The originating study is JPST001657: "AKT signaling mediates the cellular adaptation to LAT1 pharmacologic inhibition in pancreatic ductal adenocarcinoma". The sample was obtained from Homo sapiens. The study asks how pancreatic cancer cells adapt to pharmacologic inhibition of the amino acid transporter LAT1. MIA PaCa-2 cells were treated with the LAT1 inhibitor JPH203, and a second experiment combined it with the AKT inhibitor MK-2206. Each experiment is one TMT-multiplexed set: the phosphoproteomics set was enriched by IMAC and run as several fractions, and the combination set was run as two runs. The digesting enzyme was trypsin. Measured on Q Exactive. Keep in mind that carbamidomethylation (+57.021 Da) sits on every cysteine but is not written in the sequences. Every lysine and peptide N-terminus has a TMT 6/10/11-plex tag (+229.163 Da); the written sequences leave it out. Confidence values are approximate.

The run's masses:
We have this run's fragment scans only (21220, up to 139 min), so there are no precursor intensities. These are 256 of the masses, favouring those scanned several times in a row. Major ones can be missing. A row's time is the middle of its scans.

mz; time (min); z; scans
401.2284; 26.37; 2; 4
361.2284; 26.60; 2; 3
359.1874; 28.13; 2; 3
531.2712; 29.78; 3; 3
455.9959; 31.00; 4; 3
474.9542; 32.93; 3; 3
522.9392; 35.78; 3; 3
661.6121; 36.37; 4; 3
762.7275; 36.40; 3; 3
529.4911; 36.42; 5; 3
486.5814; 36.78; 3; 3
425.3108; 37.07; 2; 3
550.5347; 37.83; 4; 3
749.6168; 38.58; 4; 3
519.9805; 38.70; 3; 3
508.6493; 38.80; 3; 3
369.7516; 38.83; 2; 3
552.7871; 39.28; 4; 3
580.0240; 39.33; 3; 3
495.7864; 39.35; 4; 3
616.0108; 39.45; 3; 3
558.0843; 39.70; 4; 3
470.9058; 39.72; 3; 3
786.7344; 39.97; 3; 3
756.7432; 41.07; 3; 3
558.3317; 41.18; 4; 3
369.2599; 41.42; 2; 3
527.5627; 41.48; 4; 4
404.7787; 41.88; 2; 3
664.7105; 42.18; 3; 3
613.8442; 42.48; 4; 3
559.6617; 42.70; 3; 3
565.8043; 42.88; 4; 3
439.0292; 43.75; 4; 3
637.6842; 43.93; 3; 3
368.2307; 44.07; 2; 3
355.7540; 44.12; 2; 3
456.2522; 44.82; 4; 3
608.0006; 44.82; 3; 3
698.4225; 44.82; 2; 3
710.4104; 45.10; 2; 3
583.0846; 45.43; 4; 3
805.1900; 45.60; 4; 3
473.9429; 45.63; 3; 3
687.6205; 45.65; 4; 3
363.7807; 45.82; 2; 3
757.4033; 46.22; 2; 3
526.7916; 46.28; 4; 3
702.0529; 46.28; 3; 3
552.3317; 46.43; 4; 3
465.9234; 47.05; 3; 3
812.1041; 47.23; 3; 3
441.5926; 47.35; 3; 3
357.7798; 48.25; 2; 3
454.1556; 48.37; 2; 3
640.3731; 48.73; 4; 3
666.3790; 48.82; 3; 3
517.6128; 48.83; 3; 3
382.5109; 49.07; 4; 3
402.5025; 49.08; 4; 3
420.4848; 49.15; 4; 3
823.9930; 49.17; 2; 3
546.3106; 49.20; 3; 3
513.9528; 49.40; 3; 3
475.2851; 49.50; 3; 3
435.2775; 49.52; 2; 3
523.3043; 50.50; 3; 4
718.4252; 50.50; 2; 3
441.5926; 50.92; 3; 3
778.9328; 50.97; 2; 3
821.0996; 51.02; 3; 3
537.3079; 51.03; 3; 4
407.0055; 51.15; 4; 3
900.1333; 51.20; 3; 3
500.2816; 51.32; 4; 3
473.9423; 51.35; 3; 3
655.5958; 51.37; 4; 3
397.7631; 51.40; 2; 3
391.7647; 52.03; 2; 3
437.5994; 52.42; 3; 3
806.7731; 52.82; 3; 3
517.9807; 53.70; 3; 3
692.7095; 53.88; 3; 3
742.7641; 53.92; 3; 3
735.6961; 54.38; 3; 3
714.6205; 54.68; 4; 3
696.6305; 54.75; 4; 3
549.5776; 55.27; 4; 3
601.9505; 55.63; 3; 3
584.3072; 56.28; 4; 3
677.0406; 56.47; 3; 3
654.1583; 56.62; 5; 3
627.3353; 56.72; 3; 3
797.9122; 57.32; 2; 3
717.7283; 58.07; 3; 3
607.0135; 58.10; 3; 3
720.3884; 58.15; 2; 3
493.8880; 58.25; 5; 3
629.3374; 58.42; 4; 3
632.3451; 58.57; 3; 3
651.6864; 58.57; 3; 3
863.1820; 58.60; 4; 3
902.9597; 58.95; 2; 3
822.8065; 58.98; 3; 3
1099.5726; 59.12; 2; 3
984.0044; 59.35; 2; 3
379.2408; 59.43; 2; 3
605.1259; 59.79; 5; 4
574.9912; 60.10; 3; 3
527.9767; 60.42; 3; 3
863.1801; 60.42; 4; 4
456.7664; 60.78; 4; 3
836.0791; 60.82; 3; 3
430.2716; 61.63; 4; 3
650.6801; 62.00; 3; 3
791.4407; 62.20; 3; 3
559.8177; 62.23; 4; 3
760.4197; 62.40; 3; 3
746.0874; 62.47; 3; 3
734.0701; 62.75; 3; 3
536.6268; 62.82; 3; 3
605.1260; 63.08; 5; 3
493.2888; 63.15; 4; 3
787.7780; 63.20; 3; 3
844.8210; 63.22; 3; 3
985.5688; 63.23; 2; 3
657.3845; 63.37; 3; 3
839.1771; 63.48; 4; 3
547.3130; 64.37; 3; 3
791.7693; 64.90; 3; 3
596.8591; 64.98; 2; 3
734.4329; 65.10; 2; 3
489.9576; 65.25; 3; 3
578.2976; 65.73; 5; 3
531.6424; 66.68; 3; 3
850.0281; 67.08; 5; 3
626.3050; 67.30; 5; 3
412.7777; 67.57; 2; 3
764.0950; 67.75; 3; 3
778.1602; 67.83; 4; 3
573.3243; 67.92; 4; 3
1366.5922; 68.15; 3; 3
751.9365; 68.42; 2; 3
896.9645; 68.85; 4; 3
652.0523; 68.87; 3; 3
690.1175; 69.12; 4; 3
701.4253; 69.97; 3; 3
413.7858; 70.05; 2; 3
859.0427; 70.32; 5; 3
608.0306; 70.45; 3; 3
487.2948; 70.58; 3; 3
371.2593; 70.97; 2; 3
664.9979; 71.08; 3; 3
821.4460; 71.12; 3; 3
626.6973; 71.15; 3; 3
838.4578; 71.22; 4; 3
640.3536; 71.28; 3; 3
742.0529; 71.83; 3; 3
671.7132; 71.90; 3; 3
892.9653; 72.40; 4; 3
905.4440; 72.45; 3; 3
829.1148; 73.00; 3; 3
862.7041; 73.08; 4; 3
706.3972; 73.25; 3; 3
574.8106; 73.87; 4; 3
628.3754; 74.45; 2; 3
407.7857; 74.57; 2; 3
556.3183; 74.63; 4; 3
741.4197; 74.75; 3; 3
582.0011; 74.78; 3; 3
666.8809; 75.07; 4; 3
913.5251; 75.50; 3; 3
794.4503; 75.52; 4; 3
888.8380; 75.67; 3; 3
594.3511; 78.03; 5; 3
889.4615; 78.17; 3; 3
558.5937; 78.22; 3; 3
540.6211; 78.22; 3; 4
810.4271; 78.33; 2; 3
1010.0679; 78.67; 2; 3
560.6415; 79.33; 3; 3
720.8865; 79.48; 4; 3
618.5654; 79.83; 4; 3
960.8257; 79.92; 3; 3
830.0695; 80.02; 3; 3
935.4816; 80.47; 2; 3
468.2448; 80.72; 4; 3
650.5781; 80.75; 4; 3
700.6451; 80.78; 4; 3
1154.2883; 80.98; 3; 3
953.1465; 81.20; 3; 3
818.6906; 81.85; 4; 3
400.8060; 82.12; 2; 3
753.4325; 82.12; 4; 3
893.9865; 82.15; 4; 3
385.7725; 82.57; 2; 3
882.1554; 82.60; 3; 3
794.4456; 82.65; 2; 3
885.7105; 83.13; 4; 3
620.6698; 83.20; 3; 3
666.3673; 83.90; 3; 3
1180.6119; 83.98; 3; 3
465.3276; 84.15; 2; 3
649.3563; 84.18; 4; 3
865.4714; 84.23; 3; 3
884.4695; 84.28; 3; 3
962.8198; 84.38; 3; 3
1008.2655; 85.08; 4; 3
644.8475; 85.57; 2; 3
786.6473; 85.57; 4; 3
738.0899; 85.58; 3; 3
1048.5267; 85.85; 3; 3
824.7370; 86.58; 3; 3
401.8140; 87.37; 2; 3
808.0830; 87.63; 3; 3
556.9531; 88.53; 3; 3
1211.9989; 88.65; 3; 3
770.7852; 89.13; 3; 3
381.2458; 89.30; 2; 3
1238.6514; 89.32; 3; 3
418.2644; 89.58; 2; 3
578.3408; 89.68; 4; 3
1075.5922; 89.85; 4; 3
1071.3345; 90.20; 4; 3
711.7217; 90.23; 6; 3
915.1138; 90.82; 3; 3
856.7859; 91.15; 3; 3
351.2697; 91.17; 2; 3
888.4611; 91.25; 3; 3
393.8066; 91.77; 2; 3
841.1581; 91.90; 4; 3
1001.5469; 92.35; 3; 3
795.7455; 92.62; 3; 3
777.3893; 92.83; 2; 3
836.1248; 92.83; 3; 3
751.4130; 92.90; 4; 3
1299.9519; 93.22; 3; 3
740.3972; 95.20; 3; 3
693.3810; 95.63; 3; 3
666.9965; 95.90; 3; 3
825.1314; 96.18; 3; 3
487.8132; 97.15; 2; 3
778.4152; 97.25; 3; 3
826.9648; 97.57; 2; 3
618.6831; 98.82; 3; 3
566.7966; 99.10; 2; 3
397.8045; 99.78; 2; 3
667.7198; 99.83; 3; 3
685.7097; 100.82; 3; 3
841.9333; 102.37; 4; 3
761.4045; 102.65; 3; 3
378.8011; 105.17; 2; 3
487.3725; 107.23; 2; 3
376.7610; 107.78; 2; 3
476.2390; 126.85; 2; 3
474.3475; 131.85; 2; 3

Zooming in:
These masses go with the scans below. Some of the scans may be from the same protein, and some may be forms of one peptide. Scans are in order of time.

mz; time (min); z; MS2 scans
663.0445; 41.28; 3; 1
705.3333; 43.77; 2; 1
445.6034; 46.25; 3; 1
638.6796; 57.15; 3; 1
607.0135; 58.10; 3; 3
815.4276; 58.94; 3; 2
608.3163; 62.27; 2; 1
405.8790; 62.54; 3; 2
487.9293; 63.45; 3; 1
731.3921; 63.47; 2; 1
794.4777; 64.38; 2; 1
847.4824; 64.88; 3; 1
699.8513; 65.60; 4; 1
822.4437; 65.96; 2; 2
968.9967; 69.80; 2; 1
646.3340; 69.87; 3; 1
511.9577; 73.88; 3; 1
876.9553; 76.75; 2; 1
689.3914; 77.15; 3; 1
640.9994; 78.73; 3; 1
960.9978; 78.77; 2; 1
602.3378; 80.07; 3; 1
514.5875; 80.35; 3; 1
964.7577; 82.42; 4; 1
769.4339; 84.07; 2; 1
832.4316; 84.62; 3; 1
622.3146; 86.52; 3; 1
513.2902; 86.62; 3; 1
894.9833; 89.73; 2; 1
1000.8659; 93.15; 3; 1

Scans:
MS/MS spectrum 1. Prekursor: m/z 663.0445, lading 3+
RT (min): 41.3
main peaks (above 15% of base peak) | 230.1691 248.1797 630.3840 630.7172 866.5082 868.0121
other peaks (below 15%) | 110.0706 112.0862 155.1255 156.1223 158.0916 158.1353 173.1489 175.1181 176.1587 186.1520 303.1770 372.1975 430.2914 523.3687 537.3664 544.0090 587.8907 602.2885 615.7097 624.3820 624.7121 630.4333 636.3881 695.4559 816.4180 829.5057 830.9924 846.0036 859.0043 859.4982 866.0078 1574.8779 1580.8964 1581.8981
Peak labels: 175.12 y1 +R | 303.18 y3 +AG | 537.37 b3++ +KKE | 587.89 b4++ +T | 158.09 y1-NH3 | 372.20 y4-H3PO4 | 602.29 y6-H3PO4 | 816.42 y8-H3PO4 | 829.51 b9-H3PO4++ | 630.38 prec-H3PO4+++ | 112.09 imm. R-NH3 | 230.17 tag ion | 630.72 prec-H3PO4+++ M+1
Putative IDs:
#1 KKETITES(ph)AGR - 0.90
#2 KKETIT(ph)ESAGR - 0.05
These differ only in where the modification sits.
Source protein: Calcium load-activated calcium channel (TMCO1, Q9UM00)

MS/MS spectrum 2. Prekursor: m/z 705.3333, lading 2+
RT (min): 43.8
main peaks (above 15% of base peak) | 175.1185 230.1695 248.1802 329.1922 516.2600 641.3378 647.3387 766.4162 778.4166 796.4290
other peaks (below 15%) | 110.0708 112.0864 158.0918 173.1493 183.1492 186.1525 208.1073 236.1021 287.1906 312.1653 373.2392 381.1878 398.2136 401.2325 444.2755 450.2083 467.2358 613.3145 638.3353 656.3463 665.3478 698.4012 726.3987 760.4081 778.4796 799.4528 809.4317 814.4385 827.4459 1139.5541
Peak labels: 175.12 y1 +R | 329.19 y3 +PG | 287.19 b1 +G | 401.23 b2 +N | 516.26 b3 +D | 613.31 b4 +P | 726.40 b5 +L | 827.45 b6 +T | 158.09 y1-NH3 | 312.17 y3-NH3 | 398.21 y4-H3PO4 | 796.43 y8-H3PO4 | 809.43 b6-H2O | 373.24 a2 | 698.40 a5 | 799.45 a6 | 656.35 prec-H3PO4++ | 112.09 imm. R-NH3 | 230.17 tag ion
Putative IDs:
#1 GNDPLTSS(ph)PGR - 0.95
Source protein: DNA replication licensing factor MCM2 (MCM2, P49736)

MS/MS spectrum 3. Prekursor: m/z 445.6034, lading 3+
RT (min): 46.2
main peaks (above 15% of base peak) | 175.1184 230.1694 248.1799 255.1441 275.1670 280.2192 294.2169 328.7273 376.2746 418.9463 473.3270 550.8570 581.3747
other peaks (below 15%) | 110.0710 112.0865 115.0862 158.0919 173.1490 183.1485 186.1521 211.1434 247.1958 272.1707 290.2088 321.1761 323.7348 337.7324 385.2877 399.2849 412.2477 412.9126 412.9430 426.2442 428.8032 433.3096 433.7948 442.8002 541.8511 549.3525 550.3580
Peak labels: 175.12 y1 +R | 272.17 y2 +P | 581.37 y5 +PLV | 294.22 b1++ +K | 426.24 b3++ +S(ph)P | 158.09 y1-NH3 | 255.14 y2-NH3 | 328.73 b2-H3PO4++ | 433.79 b4-H3PO4++ | 412.94 prec-H3PO4+++ | 112.09 imm. R-NH3 | 230.17 tag ion
Putative IDs:
#1 KS(ph)PLVPR - 0.95
Source protein: Lysine-specific demethylase 5A (KDM5A, P29375)

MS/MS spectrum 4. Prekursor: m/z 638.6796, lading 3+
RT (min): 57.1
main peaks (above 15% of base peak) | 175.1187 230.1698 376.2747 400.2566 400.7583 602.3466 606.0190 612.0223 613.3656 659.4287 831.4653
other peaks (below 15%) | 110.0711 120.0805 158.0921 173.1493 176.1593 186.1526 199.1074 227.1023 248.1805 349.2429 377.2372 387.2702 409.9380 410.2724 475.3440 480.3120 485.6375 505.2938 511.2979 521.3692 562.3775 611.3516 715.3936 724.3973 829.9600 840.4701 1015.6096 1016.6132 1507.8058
Peak labels: 175.12 y1 +R | 387.27 y3 +VL | 613.37 y5 +PE | 377.24 b1 +F | 505.29 b2 +Q | 158.09 y1-NH3 | 602.35 b7-H3PO4++ | 715.39 b9-H3PO4++ | 349.24 a1 | 606.02 prec-H3PO4+++ | 120.08 imm. F | 230.17 tag ion
Putative IDs:
#1 FQTGNKS(ph)PEVLR - 0.80
#2 FQT(ph)GNKSPEVLR - 0.05
These differ only in where the modification sits.
Source protein: Chloride channel CLIC-like protein 1 (CLCC1, Q96S66)

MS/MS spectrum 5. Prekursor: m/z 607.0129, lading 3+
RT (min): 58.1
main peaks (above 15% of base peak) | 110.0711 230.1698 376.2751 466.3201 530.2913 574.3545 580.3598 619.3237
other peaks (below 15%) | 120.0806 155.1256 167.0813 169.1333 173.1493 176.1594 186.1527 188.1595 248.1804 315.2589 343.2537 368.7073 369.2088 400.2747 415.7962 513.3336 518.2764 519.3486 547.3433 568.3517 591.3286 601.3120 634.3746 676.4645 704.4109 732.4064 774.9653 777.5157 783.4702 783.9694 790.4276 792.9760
Peak labels: 376.28 y1 +K | 466.32 y4++ +PTK | 343.25 b1 +L | 400.27 b2 +G | 547.34 b3 +F | 634.37 b4 +S | 790.43 b6-H3PO4 | 315.26 a1 | 519.35 a3 | 574.35 prec-H3PO4+++ | 120.08 imm. F | 230.17 tag ion
Putative IDs:
#1 LGFSSS(ph)PTKK - 0.70
#2 LGFSS(ph)SPTKK - 0.15
These differ only in where the modification sits.
Source protein: Protein AHNAK2 (AHNAK2, Q8IVF2)

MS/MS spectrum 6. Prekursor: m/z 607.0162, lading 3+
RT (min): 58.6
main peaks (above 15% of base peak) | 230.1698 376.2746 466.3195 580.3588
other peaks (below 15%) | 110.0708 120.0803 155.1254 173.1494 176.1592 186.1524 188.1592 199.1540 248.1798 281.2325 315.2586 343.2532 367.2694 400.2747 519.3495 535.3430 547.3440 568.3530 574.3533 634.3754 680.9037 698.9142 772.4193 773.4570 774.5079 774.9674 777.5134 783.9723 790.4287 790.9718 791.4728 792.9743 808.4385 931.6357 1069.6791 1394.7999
Peak labels: 376.27 y1 +K | 367.27 y2++ +K | 931.64 y4 +PT | 466.32 y4++ | 343.25 b1 +L | 400.27 b2 +G | 547.34 b3 +F | 634.38 b4 +S | 790.43 b6-H3PO4 | 315.26 a1 | 519.35 a3 | 574.35 prec-H3PO4+++ | 120.08 imm. F | 230.17 tag ion
Putative IDs:
#1 LGFSSS(ph)PTKK - 0.80
#2 LGFSS(ph)SPTKK - 0.15
These differ only in where the modification sits.
Source protein: Protein AHNAK2 (AHNAK2, Q8IVF2)

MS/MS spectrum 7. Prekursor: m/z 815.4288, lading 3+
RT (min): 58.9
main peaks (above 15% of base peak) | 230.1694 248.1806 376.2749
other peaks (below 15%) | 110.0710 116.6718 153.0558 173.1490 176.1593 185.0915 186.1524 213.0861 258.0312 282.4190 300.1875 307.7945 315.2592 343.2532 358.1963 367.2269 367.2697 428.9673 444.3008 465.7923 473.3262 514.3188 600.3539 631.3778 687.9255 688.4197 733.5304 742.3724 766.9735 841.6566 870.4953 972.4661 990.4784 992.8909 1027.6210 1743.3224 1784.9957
Peak labels: 376.27 y1 +K | 733.53 y2 +K | 367.27 y2++ | 631.38 y7++ | 687.93 y8++ +L | 343.25 b1 +L | 444.30 b2 +T | 600.35 b4-H3PO4 | 972.47 b7-H3PO4 | 315.26 a1 | 230.17 tag ion
Putative IDs:
#1 LTSS(ph)CPDLPSQTDKK - 0.50
#2 LTS(ph)SCPDLPSQTDKK - 0.45
These differ only in where the modification sits.
Source protein: Syntaxin-17 (STX17, P56962)

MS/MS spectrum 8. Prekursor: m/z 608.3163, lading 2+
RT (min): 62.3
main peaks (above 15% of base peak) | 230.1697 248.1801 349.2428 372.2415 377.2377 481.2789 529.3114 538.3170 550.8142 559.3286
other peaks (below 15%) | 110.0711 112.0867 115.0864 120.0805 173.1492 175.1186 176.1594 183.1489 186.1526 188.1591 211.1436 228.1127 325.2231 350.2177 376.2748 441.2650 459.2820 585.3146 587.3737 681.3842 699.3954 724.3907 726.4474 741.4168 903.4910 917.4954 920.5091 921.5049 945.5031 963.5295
Peak labels: 175.12 y1 +R | 377.24 b1 +F | 587.37 b3 +PL | 372.24 b4++ +R | 741.42 y6-H3PO4 | 726.45 b4-NH3 | 349.24 a1 | 559.33 prec-H3PO4++ | 112.09 imm. R-NH3 | 120.08 imm. F | 230.17 tag ion
Putative IDs:
#1 FPLRMS(ph)R - 0.99
Source protein: 18S rRNA (guanine-N(7))-methyltransferase (BUD23, O43709)

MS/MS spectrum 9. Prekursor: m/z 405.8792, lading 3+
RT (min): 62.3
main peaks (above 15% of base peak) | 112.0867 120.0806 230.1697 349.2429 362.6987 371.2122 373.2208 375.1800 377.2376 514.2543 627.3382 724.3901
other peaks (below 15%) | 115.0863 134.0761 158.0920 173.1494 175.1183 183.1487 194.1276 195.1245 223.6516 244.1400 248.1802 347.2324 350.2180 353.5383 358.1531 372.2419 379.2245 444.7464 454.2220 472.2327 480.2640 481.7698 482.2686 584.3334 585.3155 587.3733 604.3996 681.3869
The same neutral mass as scan 8, in a different charge state and at about the same time. The peaks in common include scan 8's b1, b3, b4++ and y1.
Peak labels: 175.12 y1 +R | 377.24 b1 +F | 587.37 b3 +PL | 372.24 b4++ +R | 158.09 y1-NH3 | 244.14 y2-H3PO4 | 375.18 y3-H3PO4 | 371.21 y6-H3PO4++ | 349.24 a1 | 373.22 prec-H3PO4+++ | 112.09 imm. R-NH3 | 120.08 imm. F | 230.17 tag ion
Putative IDs:
#1 FPLRMS(ph)R - 0.98
Source protein: 18S rRNA (guanine-N(7))-methyltransferase (BUD23, O43709)

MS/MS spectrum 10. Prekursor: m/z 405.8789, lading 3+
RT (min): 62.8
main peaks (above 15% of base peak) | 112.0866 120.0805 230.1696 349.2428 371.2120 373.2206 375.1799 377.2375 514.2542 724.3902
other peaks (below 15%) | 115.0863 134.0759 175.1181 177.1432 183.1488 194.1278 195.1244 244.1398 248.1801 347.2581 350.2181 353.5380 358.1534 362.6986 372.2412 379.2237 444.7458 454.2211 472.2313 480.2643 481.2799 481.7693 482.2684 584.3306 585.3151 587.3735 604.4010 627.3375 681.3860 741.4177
Same precursor as scan 9. Shared peaks include scan 9's b1, b3, b4++ and y1.
Peak labels: 175.12 y1 +R | 377.24 b1 +F | 587.37 b3 +PL | 372.24 b4++ +R | 244.14 y2-H3PO4 | 375.18 y3-H3PO4 | 741.42 y6-H3PO4 | 371.21 y6-H3PO4++ | 349.24 a1 | 373.22 prec-H3PO4+++ | 112.09 imm. R-NH3 | 120.08 imm. F | 230.17 tag ion
Putative IDs:
#1 FPLRMS(ph)R - 0.98
Source protein: 18S rRNA (guanine-N(7))-methyltransferase (BUD23, O43709)

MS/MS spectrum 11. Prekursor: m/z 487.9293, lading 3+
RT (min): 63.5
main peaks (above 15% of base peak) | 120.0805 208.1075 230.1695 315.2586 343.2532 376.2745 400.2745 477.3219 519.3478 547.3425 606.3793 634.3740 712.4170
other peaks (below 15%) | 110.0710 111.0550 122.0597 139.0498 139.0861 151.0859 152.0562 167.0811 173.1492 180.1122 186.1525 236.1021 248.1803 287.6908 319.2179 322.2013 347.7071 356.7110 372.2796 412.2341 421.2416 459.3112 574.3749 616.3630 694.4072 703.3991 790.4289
Peak labels: 376.27 y1 +K | 477.32 y2 +T | 574.37 y3 +P | 287.69 y3++ | 343.25 b1 +L | 400.27 b2 +G | 547.34 b3 +F | 634.37 b4 +S | 459.31 y2-H2O | 322.20 y4-H3PO4++ | 616.36 b4-H2O | 703.40 b5-H2O | 790.43 b6-H3PO4 | 315.26 a1 | 372.28 a2 | 519.35 a3 | 606.38 a4 | 120.08 imm. F | 230.17 tag ion
Putative IDs:
#1 LGFSSS(ph)PTK - 0.95
Source protein: Protein AHNAK2 (AHNAK2, Q8IVF2)

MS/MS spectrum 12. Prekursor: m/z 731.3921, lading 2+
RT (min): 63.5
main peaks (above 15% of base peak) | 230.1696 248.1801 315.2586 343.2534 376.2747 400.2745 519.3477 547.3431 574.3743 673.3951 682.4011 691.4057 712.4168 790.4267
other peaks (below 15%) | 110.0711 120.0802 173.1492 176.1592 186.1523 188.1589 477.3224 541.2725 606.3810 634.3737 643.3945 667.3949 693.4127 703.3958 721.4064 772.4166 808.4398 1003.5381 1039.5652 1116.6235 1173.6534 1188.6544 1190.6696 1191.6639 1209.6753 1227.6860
The same neutral mass as scan 11, in a different charge state and at about the same time. Recurring here: that scan's b1, b2, b3, b4, y1, y2 and y3.
Peak labels: 376.27 y1 +K | 477.32 y2 +T | 574.37 y3 +P | 343.25 b1 +L | 400.27 b2 +G | 547.34 b3 +F | 634.37 b4 +S | 721.41 b5 +S | 643.39 y4-H3PO4 | 703.40 b5-H2O | 790.43 b6-H3PO4 | 315.26 a1 | 519.35 a3 | 606.38 a4 | 693.41 a5 | 682.40 prec-H3PO4++ | 120.08 imm. F | 230.17 tag ion
Putative IDs:
#1 LGFSSS(ph)PTK - 0.98
Source protein: Protein AHNAK2 (AHNAK2, Q8IVF2)

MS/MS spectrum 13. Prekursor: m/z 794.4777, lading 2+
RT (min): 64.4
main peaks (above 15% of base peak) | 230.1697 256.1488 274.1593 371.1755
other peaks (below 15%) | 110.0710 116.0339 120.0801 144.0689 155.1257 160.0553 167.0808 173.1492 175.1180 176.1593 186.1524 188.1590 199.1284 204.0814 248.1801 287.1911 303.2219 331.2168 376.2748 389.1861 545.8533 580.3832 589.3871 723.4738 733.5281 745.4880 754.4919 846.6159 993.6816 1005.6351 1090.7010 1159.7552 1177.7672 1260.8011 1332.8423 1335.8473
Peak labels: 376.27 y1 +K | 733.53 y2 +K | 846.62 y3 +L | 993.68 y4 +F | 331.22 b1 +T | 1159.76 y6-H3PO4 | 580.38 y6-H3PO4++ | 303.22 a1 | 745.49 prec-H3PO4++ | 120.08 imm. F | 230.17 tag ion
Putative IDs:
#1 TPS(ph)FLKK - 0.60
#2 T(ph)PSFLKK - 0.30
These differ only in where the modification sits.
Source protein: Alpha-adducin (ADD1, P35611) (or a close relative)

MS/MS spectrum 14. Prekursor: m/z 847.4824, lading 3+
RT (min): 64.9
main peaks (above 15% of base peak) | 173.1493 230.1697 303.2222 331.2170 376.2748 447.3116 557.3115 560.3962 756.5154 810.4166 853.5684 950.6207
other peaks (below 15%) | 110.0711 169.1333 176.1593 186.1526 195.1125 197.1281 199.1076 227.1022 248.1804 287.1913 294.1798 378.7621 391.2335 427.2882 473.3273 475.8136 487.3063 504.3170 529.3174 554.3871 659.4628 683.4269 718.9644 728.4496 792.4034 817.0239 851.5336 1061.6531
Peak labels: 376.27 y1 +K | 447.31 y2 +A | 560.40 y3 +L | 659.46 y4 +V | 756.52 y5 +P | 378.76 y5++ | 853.57 y6 +P | 427.29 y6++ | 950.62 y7 +P | 475.81 y7++ | 718.96 y9++ +KE | 817.02 y11++ +PV | 331.22 b1 +T | 557.31 b3 +PE | 1061.65 y8-H2O | 851.53 y12-H3PO4++ | 810.42 b6-H3PO4 | 303.22 a1 | 529.32 a3 | 169.13 PV-CO internal | 195.11 PP internal | 197.13 PV internal | 199.11 PE-CO internal | 227.10 PE internal | 294.18 PPV internal | 391.23 PPPV internal | 487.31 KE internal | 504.32 PPPVL internal | 554.39 PVK internal | 683.43 PVKE internal | 230.17 tag ion
Putative IDs:
#1 TPEPSS(ph)PVKEPPPVLAK - 0.95
Source protein: Myopalladin (MYPN, Q86TC9)

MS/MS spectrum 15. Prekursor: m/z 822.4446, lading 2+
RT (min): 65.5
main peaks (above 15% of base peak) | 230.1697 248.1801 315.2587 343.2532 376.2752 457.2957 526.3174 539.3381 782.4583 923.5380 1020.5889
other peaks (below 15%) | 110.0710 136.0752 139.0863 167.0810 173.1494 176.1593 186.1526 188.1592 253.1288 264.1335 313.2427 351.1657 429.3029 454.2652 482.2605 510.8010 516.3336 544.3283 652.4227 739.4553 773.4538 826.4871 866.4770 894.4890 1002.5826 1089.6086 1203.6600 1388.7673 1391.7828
Peak labels: 376.28 y1 +K | 539.34 y2 +Y | 652.42 y3 +I | 739.46 y4 +S | 826.49 y5 +S | 923.54 y6 +P | 1020.59 y7 +P | 510.80 y7++ | 343.25 b1 +L | 457.30 b2 +N | 1002.58 y7-H2O | 1089.61 y8-H3PO4 | 1203.66 y9-H3PO4 | 526.32 b3-H3PO4 | 894.49 b7-H3PO4 | 315.26 a1 | 429.30 a2 | 773.45 prec-H3PO4++ | 482.26 PPSSI internal | 136.08 imm. Y | 230.17 tag ion
Putative IDs:
#1 LNS(ph)PPSSIYK - 0.99
Source protein: Fibronectin type III domain-containing protein 3B (FNDC3B, Q53EP0)

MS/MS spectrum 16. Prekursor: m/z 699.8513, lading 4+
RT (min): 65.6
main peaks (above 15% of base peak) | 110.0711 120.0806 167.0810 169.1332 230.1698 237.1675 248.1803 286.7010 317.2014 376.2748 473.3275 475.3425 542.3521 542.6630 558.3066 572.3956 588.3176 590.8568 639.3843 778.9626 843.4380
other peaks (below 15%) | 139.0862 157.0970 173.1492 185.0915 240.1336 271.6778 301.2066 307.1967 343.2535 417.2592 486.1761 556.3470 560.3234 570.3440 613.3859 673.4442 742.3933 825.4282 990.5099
Peak labels: 376.27 y1 +K | 473.33 y2 +P | 237.17 y2++ | 301.21 b1 +A | 588.32 b4 +TGE | 742.39 b6 +PG | 843.44 b7 +T | 990.51 b8 +F | 542.35 y3-H3PO4 | 271.68 y3-H3PO4++ | 613.39 y4-H3PO4 | 307.20 y4-H3PO4++ | 825.43 b7-H2O | 560.32 a4 | 240.13 PAA internal | 486.18 CTSH internal | 110.07 imm. H | 120.08 imm. F | 230.17 tag ion
Putative IDs:
#1 ATGEPGTFVCTSHLPAAASAS(ph)PK as its M+1 isotope - 0.90
Source protein: MICAL-like protein 2 (MICALL2, Q8IY33)

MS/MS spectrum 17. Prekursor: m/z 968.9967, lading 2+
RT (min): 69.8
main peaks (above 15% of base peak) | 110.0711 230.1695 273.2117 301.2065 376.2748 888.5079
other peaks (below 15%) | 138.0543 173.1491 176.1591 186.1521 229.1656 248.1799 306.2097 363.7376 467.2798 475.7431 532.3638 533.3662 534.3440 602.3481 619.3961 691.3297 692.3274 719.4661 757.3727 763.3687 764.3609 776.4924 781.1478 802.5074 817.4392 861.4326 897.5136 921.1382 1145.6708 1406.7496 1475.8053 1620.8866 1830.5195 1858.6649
Peak labels: 376.27 y1 +K | 532.36 y3 +GV | 619.40 y4 +S | 301.21 b1 +A | 1145.67 y10-CH4SO | 467.28 b3-H3PO4 | 273.21 a1 | 230.17 tag ion
Putative IDs:
#1 APS(ph)YSGLSM(ox)VSGVK - 0.35
#2 APSY(ph)SGLSM(ox)VSGVK - 0.20
#3 APSYS(ph)GLSM(ox)VSGVK - 0.15
#4 APSYSGLS(ph)M(ox)VSGVK - 0.15
These differ only in where the modification sits.
Source protein: Spastin (SPAST, Q9UBP0)

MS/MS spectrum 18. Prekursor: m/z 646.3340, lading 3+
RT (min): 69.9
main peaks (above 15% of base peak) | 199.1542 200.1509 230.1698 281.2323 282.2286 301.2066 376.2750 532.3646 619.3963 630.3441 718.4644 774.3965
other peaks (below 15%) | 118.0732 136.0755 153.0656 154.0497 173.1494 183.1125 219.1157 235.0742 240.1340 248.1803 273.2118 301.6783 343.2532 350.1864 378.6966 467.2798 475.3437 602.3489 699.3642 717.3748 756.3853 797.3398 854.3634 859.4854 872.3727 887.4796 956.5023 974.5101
Peak labels: 376.28 y1 +K | 475.34 y2 +V | 532.36 y3 +G | 619.40 y4 +S | 718.46 y5 +V | 301.21 b1 +A | 872.37 b6 | 467.28 b3-H3PO4 | 630.34 b4-H3PO4 | 717.37 b5-H3PO4 | 797.34 b5-H2O | 774.40 b6-H3PO4 | 854.36 b6-H2O | 887.48 b7-H3PO4 | 974.51 b8-H3PO4 | 273.21 a1 | 235.07 SM(ox) internal | 136.08 imm. Y | 230.17 tag ion
Putative IDs:
#1 APS(ph)YSGLSM(ox)VSGVK - 0.98
Source protein: Spastin (SPAST, Q9UBP0)

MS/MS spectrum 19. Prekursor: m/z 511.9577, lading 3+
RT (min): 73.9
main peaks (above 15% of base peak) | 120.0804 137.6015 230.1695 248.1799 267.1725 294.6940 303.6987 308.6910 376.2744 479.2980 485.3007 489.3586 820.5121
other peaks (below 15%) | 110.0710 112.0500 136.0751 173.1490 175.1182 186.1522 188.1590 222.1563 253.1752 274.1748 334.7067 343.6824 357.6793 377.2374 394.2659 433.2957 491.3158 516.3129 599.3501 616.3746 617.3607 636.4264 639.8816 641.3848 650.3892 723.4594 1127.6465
Peak labels: 376.27 y1 +K | 489.36 y2 +L | 636.43 y3 +F | 723.46 y4 +S | 820.51 y5 +P | 274.17 y5+++ | 377.24 b1 +F | 267.17 b2++ +R | 357.68 b3++ +T(ph) | 516.31 b2-NH3 | 616.37 b3-H3PO4 | 308.69 b3-H3PO4++ | 479.30 prec-H3PO4+++ | 120.08 imm. F | 230.17 tag ion
Putative IDs:
#1 FRT(ph)PSFLK - 0.99
Source protein: Alpha-adducin (ADD1, P35611) (or a close relative)

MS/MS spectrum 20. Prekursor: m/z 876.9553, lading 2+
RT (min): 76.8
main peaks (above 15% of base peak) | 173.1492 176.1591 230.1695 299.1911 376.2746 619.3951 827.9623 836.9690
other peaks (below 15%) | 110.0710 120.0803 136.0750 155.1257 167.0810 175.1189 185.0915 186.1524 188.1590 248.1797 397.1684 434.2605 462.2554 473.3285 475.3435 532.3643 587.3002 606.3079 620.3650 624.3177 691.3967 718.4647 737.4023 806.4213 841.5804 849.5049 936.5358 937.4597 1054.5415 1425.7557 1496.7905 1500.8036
Compared with scan 18, the neutral mass is about 184.08 Da lighter. Shared peaks include scan 18's y1, y2, y3, y4 and y5.
Peak labels: 376.27 y1 +K | 475.34 y2 +V | 532.36 y3 +G | 619.40 y4 +S | 718.46 y5 +V | 849.50 y6 +M | 936.54 y7 +S | 397.17 b1 +S(ph) | 462.26 b2-H3PO4 | 606.31 b4-H3PO4 | 806.42 b6-H3PO4 | 937.46 b7-H3PO4 | 827.96 prec-H3PO4++ | 136.08 imm. Y | 230.17 tag ion
Putative IDs:
#1 S(ph)YSGLSMVSGVK - 0.95
Source protein: Spastin (SPAST, Q9UBP0)

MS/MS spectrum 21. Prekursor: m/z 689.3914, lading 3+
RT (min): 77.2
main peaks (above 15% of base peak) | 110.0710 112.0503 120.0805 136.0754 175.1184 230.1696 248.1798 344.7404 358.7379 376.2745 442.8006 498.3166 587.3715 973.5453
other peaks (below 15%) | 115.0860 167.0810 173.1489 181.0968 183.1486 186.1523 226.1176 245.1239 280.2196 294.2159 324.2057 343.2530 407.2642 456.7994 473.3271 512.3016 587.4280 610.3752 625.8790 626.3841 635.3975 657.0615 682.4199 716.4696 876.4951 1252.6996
Peak labels: 175.12 y1 +R | 876.50 y8 | 973.55 y9 +P | 587.43 b1 +K | 294.22 b1++ | 716.47 b2 +E | 358.74 b2++ | 407.26 b3++ +P | 456.80 b4++ +V | 245.12 y2-NH3 | 1252.70 y12-H3PO4 | 498.32 b5-H3PO4++ | 625.88 b8-H3PO4++ | 682.42 b9-H3PO4++ | 230.17 tag ion | 626.38 b8-H3PO4++ M+1
Putative IDs:
#1 KEPVT(ph)PSALVLMSR - 0.90
Source protein: Aurora kinase B (AURKB, Q96GD4)

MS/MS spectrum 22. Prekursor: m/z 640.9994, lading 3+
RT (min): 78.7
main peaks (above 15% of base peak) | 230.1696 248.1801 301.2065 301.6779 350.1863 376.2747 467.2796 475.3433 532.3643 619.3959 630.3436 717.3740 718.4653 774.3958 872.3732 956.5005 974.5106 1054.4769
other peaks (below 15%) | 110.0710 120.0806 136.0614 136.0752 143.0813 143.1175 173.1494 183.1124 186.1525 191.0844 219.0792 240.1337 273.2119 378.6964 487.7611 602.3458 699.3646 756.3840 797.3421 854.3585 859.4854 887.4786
Against scan 18, the neutral mass is about 16.00 Da lighter. Recurring here: that scan's b1, b6, y1, y2, y3, y4 and y5.
Peak labels: 376.27 y1 +K | 475.34 y2 +V | 532.36 y3 +G | 619.40 y4 +S | 718.47 y5 +V | 301.21 b1 +A | 872.37 b6 | 467.28 b3-H3PO4 | 630.34 b4-H3PO4 | 717.37 b5-H3PO4 | 797.34 b5-H2O | 774.40 b6-H3PO4 | 854.36 b6-H2O | 887.48 b7-H3PO4 | 974.51 b8-H3PO4 | 1054.48 b8-H2O | 273.21 a1 | 191.08 SM-CO internal | 219.08 SM internal | 136.08 imm. Y | 230.17 tag ion
Putative IDs:
#1 APS(ph)YSGLSMVSGVK - 0.98
Source protein: Spastin (SPAST, Q9UBP0)

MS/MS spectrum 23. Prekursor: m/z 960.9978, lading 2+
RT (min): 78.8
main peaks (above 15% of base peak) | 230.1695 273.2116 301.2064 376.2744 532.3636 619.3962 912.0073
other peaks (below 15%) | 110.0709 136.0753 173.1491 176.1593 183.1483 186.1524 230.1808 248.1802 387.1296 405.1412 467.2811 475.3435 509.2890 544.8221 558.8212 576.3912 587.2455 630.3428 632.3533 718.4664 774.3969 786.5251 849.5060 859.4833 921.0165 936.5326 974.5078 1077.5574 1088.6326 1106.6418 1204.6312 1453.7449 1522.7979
The same neutral mass as scan 22, at another charge and at about the same time. Shared peaks include that scan's b1, y1, y2, y3, y4 and y5.
Peak labels: 376.27 y1 +K | 475.34 y2 +V | 532.36 y3 +G | 619.40 y4 +S | 718.47 y5 +V | 849.51 y6 +M | 936.53 y7 +S | 1106.64 y9 +GL | 301.21 b1 +A | 1088.63 y9-H2O | 544.82 y9-H2O++ | 1522.80 y13-H3PO4 | 467.28 b3-H3PO4 | 630.34 b4-H3PO4 | 774.40 b6-H3PO4 | 974.51 b8-H3PO4 | 1204.63 b10-H3PO4 | 273.21 a1 | 912.01 prec-H3PO4++ | 136.08 imm. Y | 230.17 tag ion
Putative IDs:
#1 APS(ph)YSGLSMVSGVK - 0.75
#2 APSYS(ph)GLSMVSGVK - 0.20
These differ only in where the modification sits.
Source protein: Spastin (SPAST, Q9UBP0)

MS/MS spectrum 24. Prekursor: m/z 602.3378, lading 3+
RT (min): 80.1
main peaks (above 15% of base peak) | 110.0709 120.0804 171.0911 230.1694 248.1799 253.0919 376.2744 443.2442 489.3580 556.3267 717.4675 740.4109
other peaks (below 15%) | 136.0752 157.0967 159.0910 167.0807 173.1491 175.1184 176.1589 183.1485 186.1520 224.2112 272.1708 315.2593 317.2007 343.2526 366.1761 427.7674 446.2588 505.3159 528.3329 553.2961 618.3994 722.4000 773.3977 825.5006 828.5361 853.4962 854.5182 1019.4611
Peak labels: 376.27 y1 +K | 489.36 y2 +I | 717.47 y4 +DI | 854.52 y5 +H | 427.77 y5++ | 317.20 b1 +S | 443.24 b3-H3PO4 | 556.33 b4-H3PO4 | 740.41 b6-H3PO4 | 853.50 b7-H3PO4 | 553.30 b9-H3PO4++ | 253.09 HD internal | 366.18 LHD internal | 110.07 imm. H | 230.17 tag ion
Putative IDs:
#1 SGS(ph)LPSLHDIIK - 0.90
#2 SGSLPS(ph)LHDIIK - 0.05
These differ only in where the modification sits.
Source protein: SUN domain-containing ossification factor (SUCO, Q9UBS9)

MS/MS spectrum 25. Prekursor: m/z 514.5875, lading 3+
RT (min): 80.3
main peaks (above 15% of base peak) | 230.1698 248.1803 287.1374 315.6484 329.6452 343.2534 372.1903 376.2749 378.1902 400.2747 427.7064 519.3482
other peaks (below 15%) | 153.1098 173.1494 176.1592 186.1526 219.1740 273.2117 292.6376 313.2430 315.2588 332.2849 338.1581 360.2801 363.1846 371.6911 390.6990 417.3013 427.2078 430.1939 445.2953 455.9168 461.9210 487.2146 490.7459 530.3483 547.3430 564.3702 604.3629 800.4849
Peak labels: 376.27 y1 +K | 343.25 b1 +L | 400.27 b2 +G | 547.34 b3 +F | 315.26 a1 | 519.35 a3 | 230.17 tag ion
Putative IDs:
#1 LGFSS(ph)S(ph)PTK - 0.30
#2 LGFS(ph)SS(ph)PTK - 0.20
#3 LGFSSS(ph)PT(ph)K - 0.20
#4 LGFSS(ph)SPT(ph)K - 0.05
These differ only in where the modification sits.
Source protein: Protein AHNAK2 (AHNAK2, Q8IVF2), if the peptide is right

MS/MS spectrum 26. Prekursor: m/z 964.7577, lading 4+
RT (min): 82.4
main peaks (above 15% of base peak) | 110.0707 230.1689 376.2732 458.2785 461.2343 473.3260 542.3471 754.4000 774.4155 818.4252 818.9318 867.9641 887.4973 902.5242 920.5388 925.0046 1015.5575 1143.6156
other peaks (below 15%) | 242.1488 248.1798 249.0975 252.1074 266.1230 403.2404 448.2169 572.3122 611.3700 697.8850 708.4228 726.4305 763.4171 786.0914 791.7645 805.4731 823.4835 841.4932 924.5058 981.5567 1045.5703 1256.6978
Peak labels: 376.27 y1 +K | 473.33 y2 +P | 461.23 y6++ | 458.28 b2 +LD | 774.42 b5 +STQ | 887.50 b6 +L | 1015.56 b7 +Q | 1143.62 b8 +Q | 1256.70 b9 +L | 754.40 b11++ +HN | 818.43 b12++ +Q | 867.96 b13++ +V | 924.51 b14++ +L | 1045.57 b16++ +LE | 542.35 y3-H3PO4 | 726.43 y5-H3PO4 | 823.48 y6-H3PO4 | 920.54 y7-H3PO4 | 242.15 QL internal | 252.11 HN internal | 266.12 QH internal | 110.07 imm. H | 230.17 tag ion | 818.93 b12++ M+1 | 925.00 b14++ M+1
Putative IDs:
#1 LDSTQLQQLHNQVLLEQHQLQNPPPSS(ph)PK - 0.95
Source protein: Myopalladin (MYPN, Q86TC9)

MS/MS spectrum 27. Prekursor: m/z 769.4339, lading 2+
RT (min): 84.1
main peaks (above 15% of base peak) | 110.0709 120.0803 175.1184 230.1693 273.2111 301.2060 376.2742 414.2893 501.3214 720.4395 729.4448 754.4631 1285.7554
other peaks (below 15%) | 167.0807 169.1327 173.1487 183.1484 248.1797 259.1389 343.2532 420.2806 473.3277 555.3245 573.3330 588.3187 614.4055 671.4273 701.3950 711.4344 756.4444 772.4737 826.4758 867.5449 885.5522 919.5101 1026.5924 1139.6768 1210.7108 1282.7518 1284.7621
Peak labels: 175.12 y1 +R | 301.21 b1 +A | 414.29 b2 +L | 501.32 b3 +S | 614.41 b4 +L | 671.43 b5 +G | 772.47 b6 +T | 885.55 b7 +I | 259.14 y2-NH3 | 555.32 y5-H3PO4 | 826.48 y8-H3PO4 | 1026.59 y10-H3PO4 | 1139.68 y11-H3PO4 | 754.46 b6-H2O | 867.54 b7-H2O | 273.21 a1 | 473.33 a3 | 720.44 prec-H3PO4++ | 230.17 tag ion
Putative IDs:
#1 ALSLGTIPS(ph)LTR - 0.85
#2 ALSLGT(ph)IPSLTR - 0.05
#3 ALSLGTIPSLT(ph)R - 0.05
These differ only in where the modification sits.
Source protein: Transmembrane protein 201 (TMEM201, Q5SNT2)

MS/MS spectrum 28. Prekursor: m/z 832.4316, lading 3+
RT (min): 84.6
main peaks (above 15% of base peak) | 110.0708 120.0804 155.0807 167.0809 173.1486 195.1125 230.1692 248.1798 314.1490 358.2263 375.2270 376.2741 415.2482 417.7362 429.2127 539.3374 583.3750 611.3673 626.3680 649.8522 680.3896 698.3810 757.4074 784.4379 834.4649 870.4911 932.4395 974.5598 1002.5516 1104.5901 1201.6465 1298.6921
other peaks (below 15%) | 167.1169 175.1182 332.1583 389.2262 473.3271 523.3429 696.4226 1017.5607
Peak labels: 376.27 y1 +K | 539.34 y2 +Y | 626.37 y3 +S | 757.41 y4 +M | 870.49 y5 +I | 1017.56 y6 +F | 1104.59 y7 +S | 1201.65 y8 +P | 1298.69 y9 +P | 649.85 y9++ | 698.38 y10++ +P | 358.23 b1 +Q | 415.25 b2 +G | 611.37 b4 +PV | 932.44 b7 +S(ph)PG | 680.39 b5-H3PO4 | 834.46 b7-H3PO4 | 1002.55 b9-H3PO4 | 583.38 a4 | 155.08 GP internal | 167.12 PP-CO internal | 195.11 PP internal | 314.15 PSF-H2O internal | 332.16 PSF internal | 429.21 PPSF internal | 120.08 imm. F | 230.17 tag ion
Putative IDs:
#1 QGPVS(ph)PGPAPPPSFIMSYK - 0.99
Source protein: Lysine-specific demethylase 5A (KDM5A, P29375)

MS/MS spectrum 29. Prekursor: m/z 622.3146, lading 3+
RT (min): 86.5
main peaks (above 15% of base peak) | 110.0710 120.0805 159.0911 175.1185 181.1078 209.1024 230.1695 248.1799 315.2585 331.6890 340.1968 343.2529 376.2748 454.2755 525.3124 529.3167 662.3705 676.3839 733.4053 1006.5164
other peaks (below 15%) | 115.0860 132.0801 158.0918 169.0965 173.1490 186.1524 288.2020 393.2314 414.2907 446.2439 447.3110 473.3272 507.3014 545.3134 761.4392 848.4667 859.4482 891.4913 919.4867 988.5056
Peak labels: 175.12 y1 +R | 288.20 y2 +L | 343.25 b1 +I | 414.29 b2 +A | 529.32 b3 +D | 676.38 b4 +F | 733.41 b5 +G | 919.49 b6 +W | 1006.52 b7 +S | 158.09 y1-NH3 | 454.28 y4-H3PO4 | 525.31 y5-H3PO4 | 662.37 y6-H3PO4 | 331.69 y6-H3PO4++ | 761.44 y7-H3PO4 | 848.47 y8-H3PO4 | 988.51 b7-H2O | 315.26 a1 | 891.49 a6 | 169.10 AP internal | 181.11 HA-CO internal | 209.10 HA internal | 110.07 imm. H | 120.08 imm. F | 159.09 imm. W | 230.17 tag ion
Putative IDs:
#1 IADFGWSVHAPS(ph)LR - 0.99
Source protein: Aurora kinase B (AURKB, Q96GD4)

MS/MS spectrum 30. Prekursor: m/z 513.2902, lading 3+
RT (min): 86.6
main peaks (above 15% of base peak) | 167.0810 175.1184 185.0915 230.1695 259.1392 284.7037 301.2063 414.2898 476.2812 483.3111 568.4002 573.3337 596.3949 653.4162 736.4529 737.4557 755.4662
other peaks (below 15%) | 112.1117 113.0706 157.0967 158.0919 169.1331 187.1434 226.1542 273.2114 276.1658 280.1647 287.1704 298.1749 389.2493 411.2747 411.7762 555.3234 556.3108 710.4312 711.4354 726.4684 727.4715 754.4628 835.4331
The same neutral mass as scan 27, at another charge, but 3 min later. A modification may sit on another residue here, which would move the fragments between the two sites. Shared peaks include that scan's b1, b2 and y1.
Peak labels: 175.12 y1 +R | 276.17 y2 +T | 389.25 y3 +L | 476.28 y4 +S | 573.33 y5 +P | 287.17 y5++ | 301.21 b1 +A | 414.29 b2 +L | 158.09 y1-NH3 | 259.14 y2-NH3 | 555.32 y5-H2O | 556.31 y5-NH3 | 483.31 b3-H3PO4 | 596.39 b4-H3PO4 | 653.42 b5-H3PO4 | 754.46 b6-H3PO4 | 273.21 a1 | 157.10 PS-CO internal | 167.08 PS-H2O internal | 185.09 PS internal | 280.16 IPS-H2O internal | 298.17 IPS internal | 230.17 tag ion
Putative IDs:
#1 ALS(ph)LGTIPSLTR - 0.99
Source protein: Transmembrane protein 201 (TMEM201, Q5SNT2)

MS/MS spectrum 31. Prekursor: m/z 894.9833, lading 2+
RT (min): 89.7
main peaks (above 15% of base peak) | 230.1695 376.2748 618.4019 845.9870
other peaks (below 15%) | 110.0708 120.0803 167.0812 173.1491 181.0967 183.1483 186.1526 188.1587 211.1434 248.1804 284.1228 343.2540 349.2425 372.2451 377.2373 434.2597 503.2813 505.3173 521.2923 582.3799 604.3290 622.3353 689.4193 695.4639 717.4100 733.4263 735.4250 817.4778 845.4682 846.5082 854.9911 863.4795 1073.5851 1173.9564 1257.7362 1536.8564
Peak labels: 376.27 y1 +K | 505.32 y2 +E | 618.40 y3 +L | 733.43 y4 +D | 846.51 y5 +L | 377.24 b1 +F | 434.26 b2 +G | 521.29 b3 +S | 503.28 b3-H2O | 604.33 b4-H3PO4 | 717.41 b5-H3PO4 | 845.47 b6-H3PO4 | 1073.59 b8-H3PO4 | 349.24 a1 | 845.99 prec-H3PO4++ | 120.08 imm. F | 230.17 tag ion
Putative IDs:
#1 FGST(ph)LQLDLEK - 0.80
#2 FGS(ph)TLQLDLEK - 0.15
These differ only in where the modification sits.
Source protein: R3H and coiled-coil domain-containing protein 1 (R3HCC1, Q9Y3T6)

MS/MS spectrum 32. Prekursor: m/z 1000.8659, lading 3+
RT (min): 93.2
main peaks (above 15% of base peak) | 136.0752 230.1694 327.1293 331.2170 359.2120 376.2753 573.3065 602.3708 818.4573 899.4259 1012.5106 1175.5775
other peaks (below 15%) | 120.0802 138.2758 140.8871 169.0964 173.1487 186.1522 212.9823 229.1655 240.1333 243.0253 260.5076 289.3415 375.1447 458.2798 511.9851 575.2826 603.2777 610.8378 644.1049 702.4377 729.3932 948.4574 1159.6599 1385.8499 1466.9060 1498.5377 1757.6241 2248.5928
Peak labels: 376.28 y1 +K | 602.37 y3 +PE | 359.21 b1 +E | 458.28 b2 +V | 573.31 b3 +D | 899.43 b6 +PND | 1012.51 b7 +L | 1175.58 b8 +Y | 818.46 y5-H3PO4 | 1385.85 y8-H3PO4 | 331.22 a1 | 327.13 DPN internal | 603.28 PNDLY internal | 120.08 imm. F | 136.08 imm. Y | 230.17 tag ion
Putative IDs:
#1 EVDPNDLYIVEPLKFS(ph)PEK as its M+1 isotope - 0.99
Source protein: SUN domain-containing ossification factor (SUCO, Q9UBS9)

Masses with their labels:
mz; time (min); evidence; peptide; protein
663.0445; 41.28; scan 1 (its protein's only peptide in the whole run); KKETITES(ph)AGR (site uncertain); TMCO1 (rests on one peptide)
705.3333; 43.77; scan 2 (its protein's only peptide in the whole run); GNDPLTSS(ph)PGR; MCM2 (rests on one peptide)
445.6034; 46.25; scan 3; KS(ph)PLVPR; KDM5A
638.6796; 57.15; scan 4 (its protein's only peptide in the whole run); FQTGNKS(ph)PEVLR (site uncertain); CLCC1 (rests on one peptide)
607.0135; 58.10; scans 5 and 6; LGFSSS(ph)PTKK (site uncertain); AHNAK2
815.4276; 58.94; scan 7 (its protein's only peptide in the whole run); LTSS(ph)CPDLPSQTDKK (site uncertain); STX17 (rests on one peptide)
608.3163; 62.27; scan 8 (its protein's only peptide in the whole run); FPLRMS(ph)R; BUD23 (rests on one peptide)
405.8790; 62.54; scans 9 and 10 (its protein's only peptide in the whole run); FPLRMS(ph)R; BUD23 (rests on one peptide)
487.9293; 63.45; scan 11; LGFSSS(ph)PTK; AHNAK2
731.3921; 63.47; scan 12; LGFSSS(ph)PTK; AHNAK2
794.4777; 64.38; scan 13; TPS(ph)FLKK (site uncertain); ADD1 (or a close relative)
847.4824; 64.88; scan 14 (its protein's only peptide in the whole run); TPEPSS(ph)PVKEPPPVLAK; MYPN (rests on one peptide)
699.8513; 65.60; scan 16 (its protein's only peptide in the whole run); ATGEPGTFVCTSHLPAAASAS(ph)PK as its M+1 isotope; MICALL2 (rests on one peptide)
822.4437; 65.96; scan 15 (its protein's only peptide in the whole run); LNS(ph)PPSSIYK; FNDC3B (rests on one peptide)
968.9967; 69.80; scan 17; APS(ph)YSGLSM(ox)VSGVK (site uncertain); SPAST
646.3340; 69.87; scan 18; APS(ph)YSGLSM(ox)VSGVK; SPAST
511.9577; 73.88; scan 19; FRT(ph)PSFLK; ADD1 (or a close relative)
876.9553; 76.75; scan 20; S(ph)YSGLSMVSGVK; SPAST
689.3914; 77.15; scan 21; KEPVT(ph)PSALVLMSR; AURKB
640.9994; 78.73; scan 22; APS(ph)YSGLSMVSGVK; SPAST
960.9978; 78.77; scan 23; APS(ph)YSGLSMVSGVK (site uncertain); SPAST
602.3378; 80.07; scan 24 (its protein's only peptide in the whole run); SGS(ph)LPSLHDIIK (site uncertain); SUCO (rests on one peptide)
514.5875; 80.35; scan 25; LGFSS(ph)S(ph)PTK (only a guess); AHNAK2, if the peptide is right
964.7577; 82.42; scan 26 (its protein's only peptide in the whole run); LDSTQLQQLHNQVLLEQHQLQNPPPSS(ph)PK; MYPN (rests on one peptide)
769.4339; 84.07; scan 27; ALSLGTIPS(ph)LTR (site uncertain); TMEM201
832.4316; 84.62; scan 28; QGPVS(ph)PGPAPPPSFIMSYK; KDM5A
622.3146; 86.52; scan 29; IADFGWSVHAPS(ph)LR; AURKB
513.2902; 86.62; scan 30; ALS(ph)LGTIPSLTR; TMEM201
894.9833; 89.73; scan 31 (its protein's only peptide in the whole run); FGST(ph)LQLDLEK (site uncertain); R3HCC1 (rests on one peptide)
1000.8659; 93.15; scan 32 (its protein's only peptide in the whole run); EVDPNDLYIVEPLKFS(ph)PEK as its M+1 isotope; SUCO (rests on one peptide)

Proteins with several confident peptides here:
- Scans 3 and 28: 2 peptides of Lysine-specific demethylase 5A (KDM5A, P29375). These scans cover residues 1422-1428 and 1662-1680 of its 1690 residues.
- Scans 5, 6, 11 and 12: 2 peptides of Protein AHNAK2 (AHNAK2, Q8IVF2). These scans cover residues 5702-5711 of its 5795 residues. Scan 25 may belong here too.
- Scans 13 and 19: 2 peptides of Alpha-adducin (ADD1, P35611). These scans cover residues 722-730 of its 737 residues. Each could also come from a close relative.
- Scans 14 and 26: 2 peptides of Myopalladin (MYPN, Q86TC9). These scans cover residues 639-655 and 658-686 of its 1320 residues.
- Scans 17, 18, 20, 22 and 23: 2 peptides of Spastin (SPAST, Q9UBP0). These scans cover residues 266-279 of its 616 residues.
- Scans 21 and 29: 2 peptides of Aurora kinase B (AURKB, Q96GD4). These scans cover residues 31-44 and 216-229 of its 344 residues.
- Scans 24 and 32: 2 peptides of SUN domain-containing ossification factor (SUCO, Q9UBS9). These scans cover residues 1088-1106 and 1224-1235 of its 1254 residues.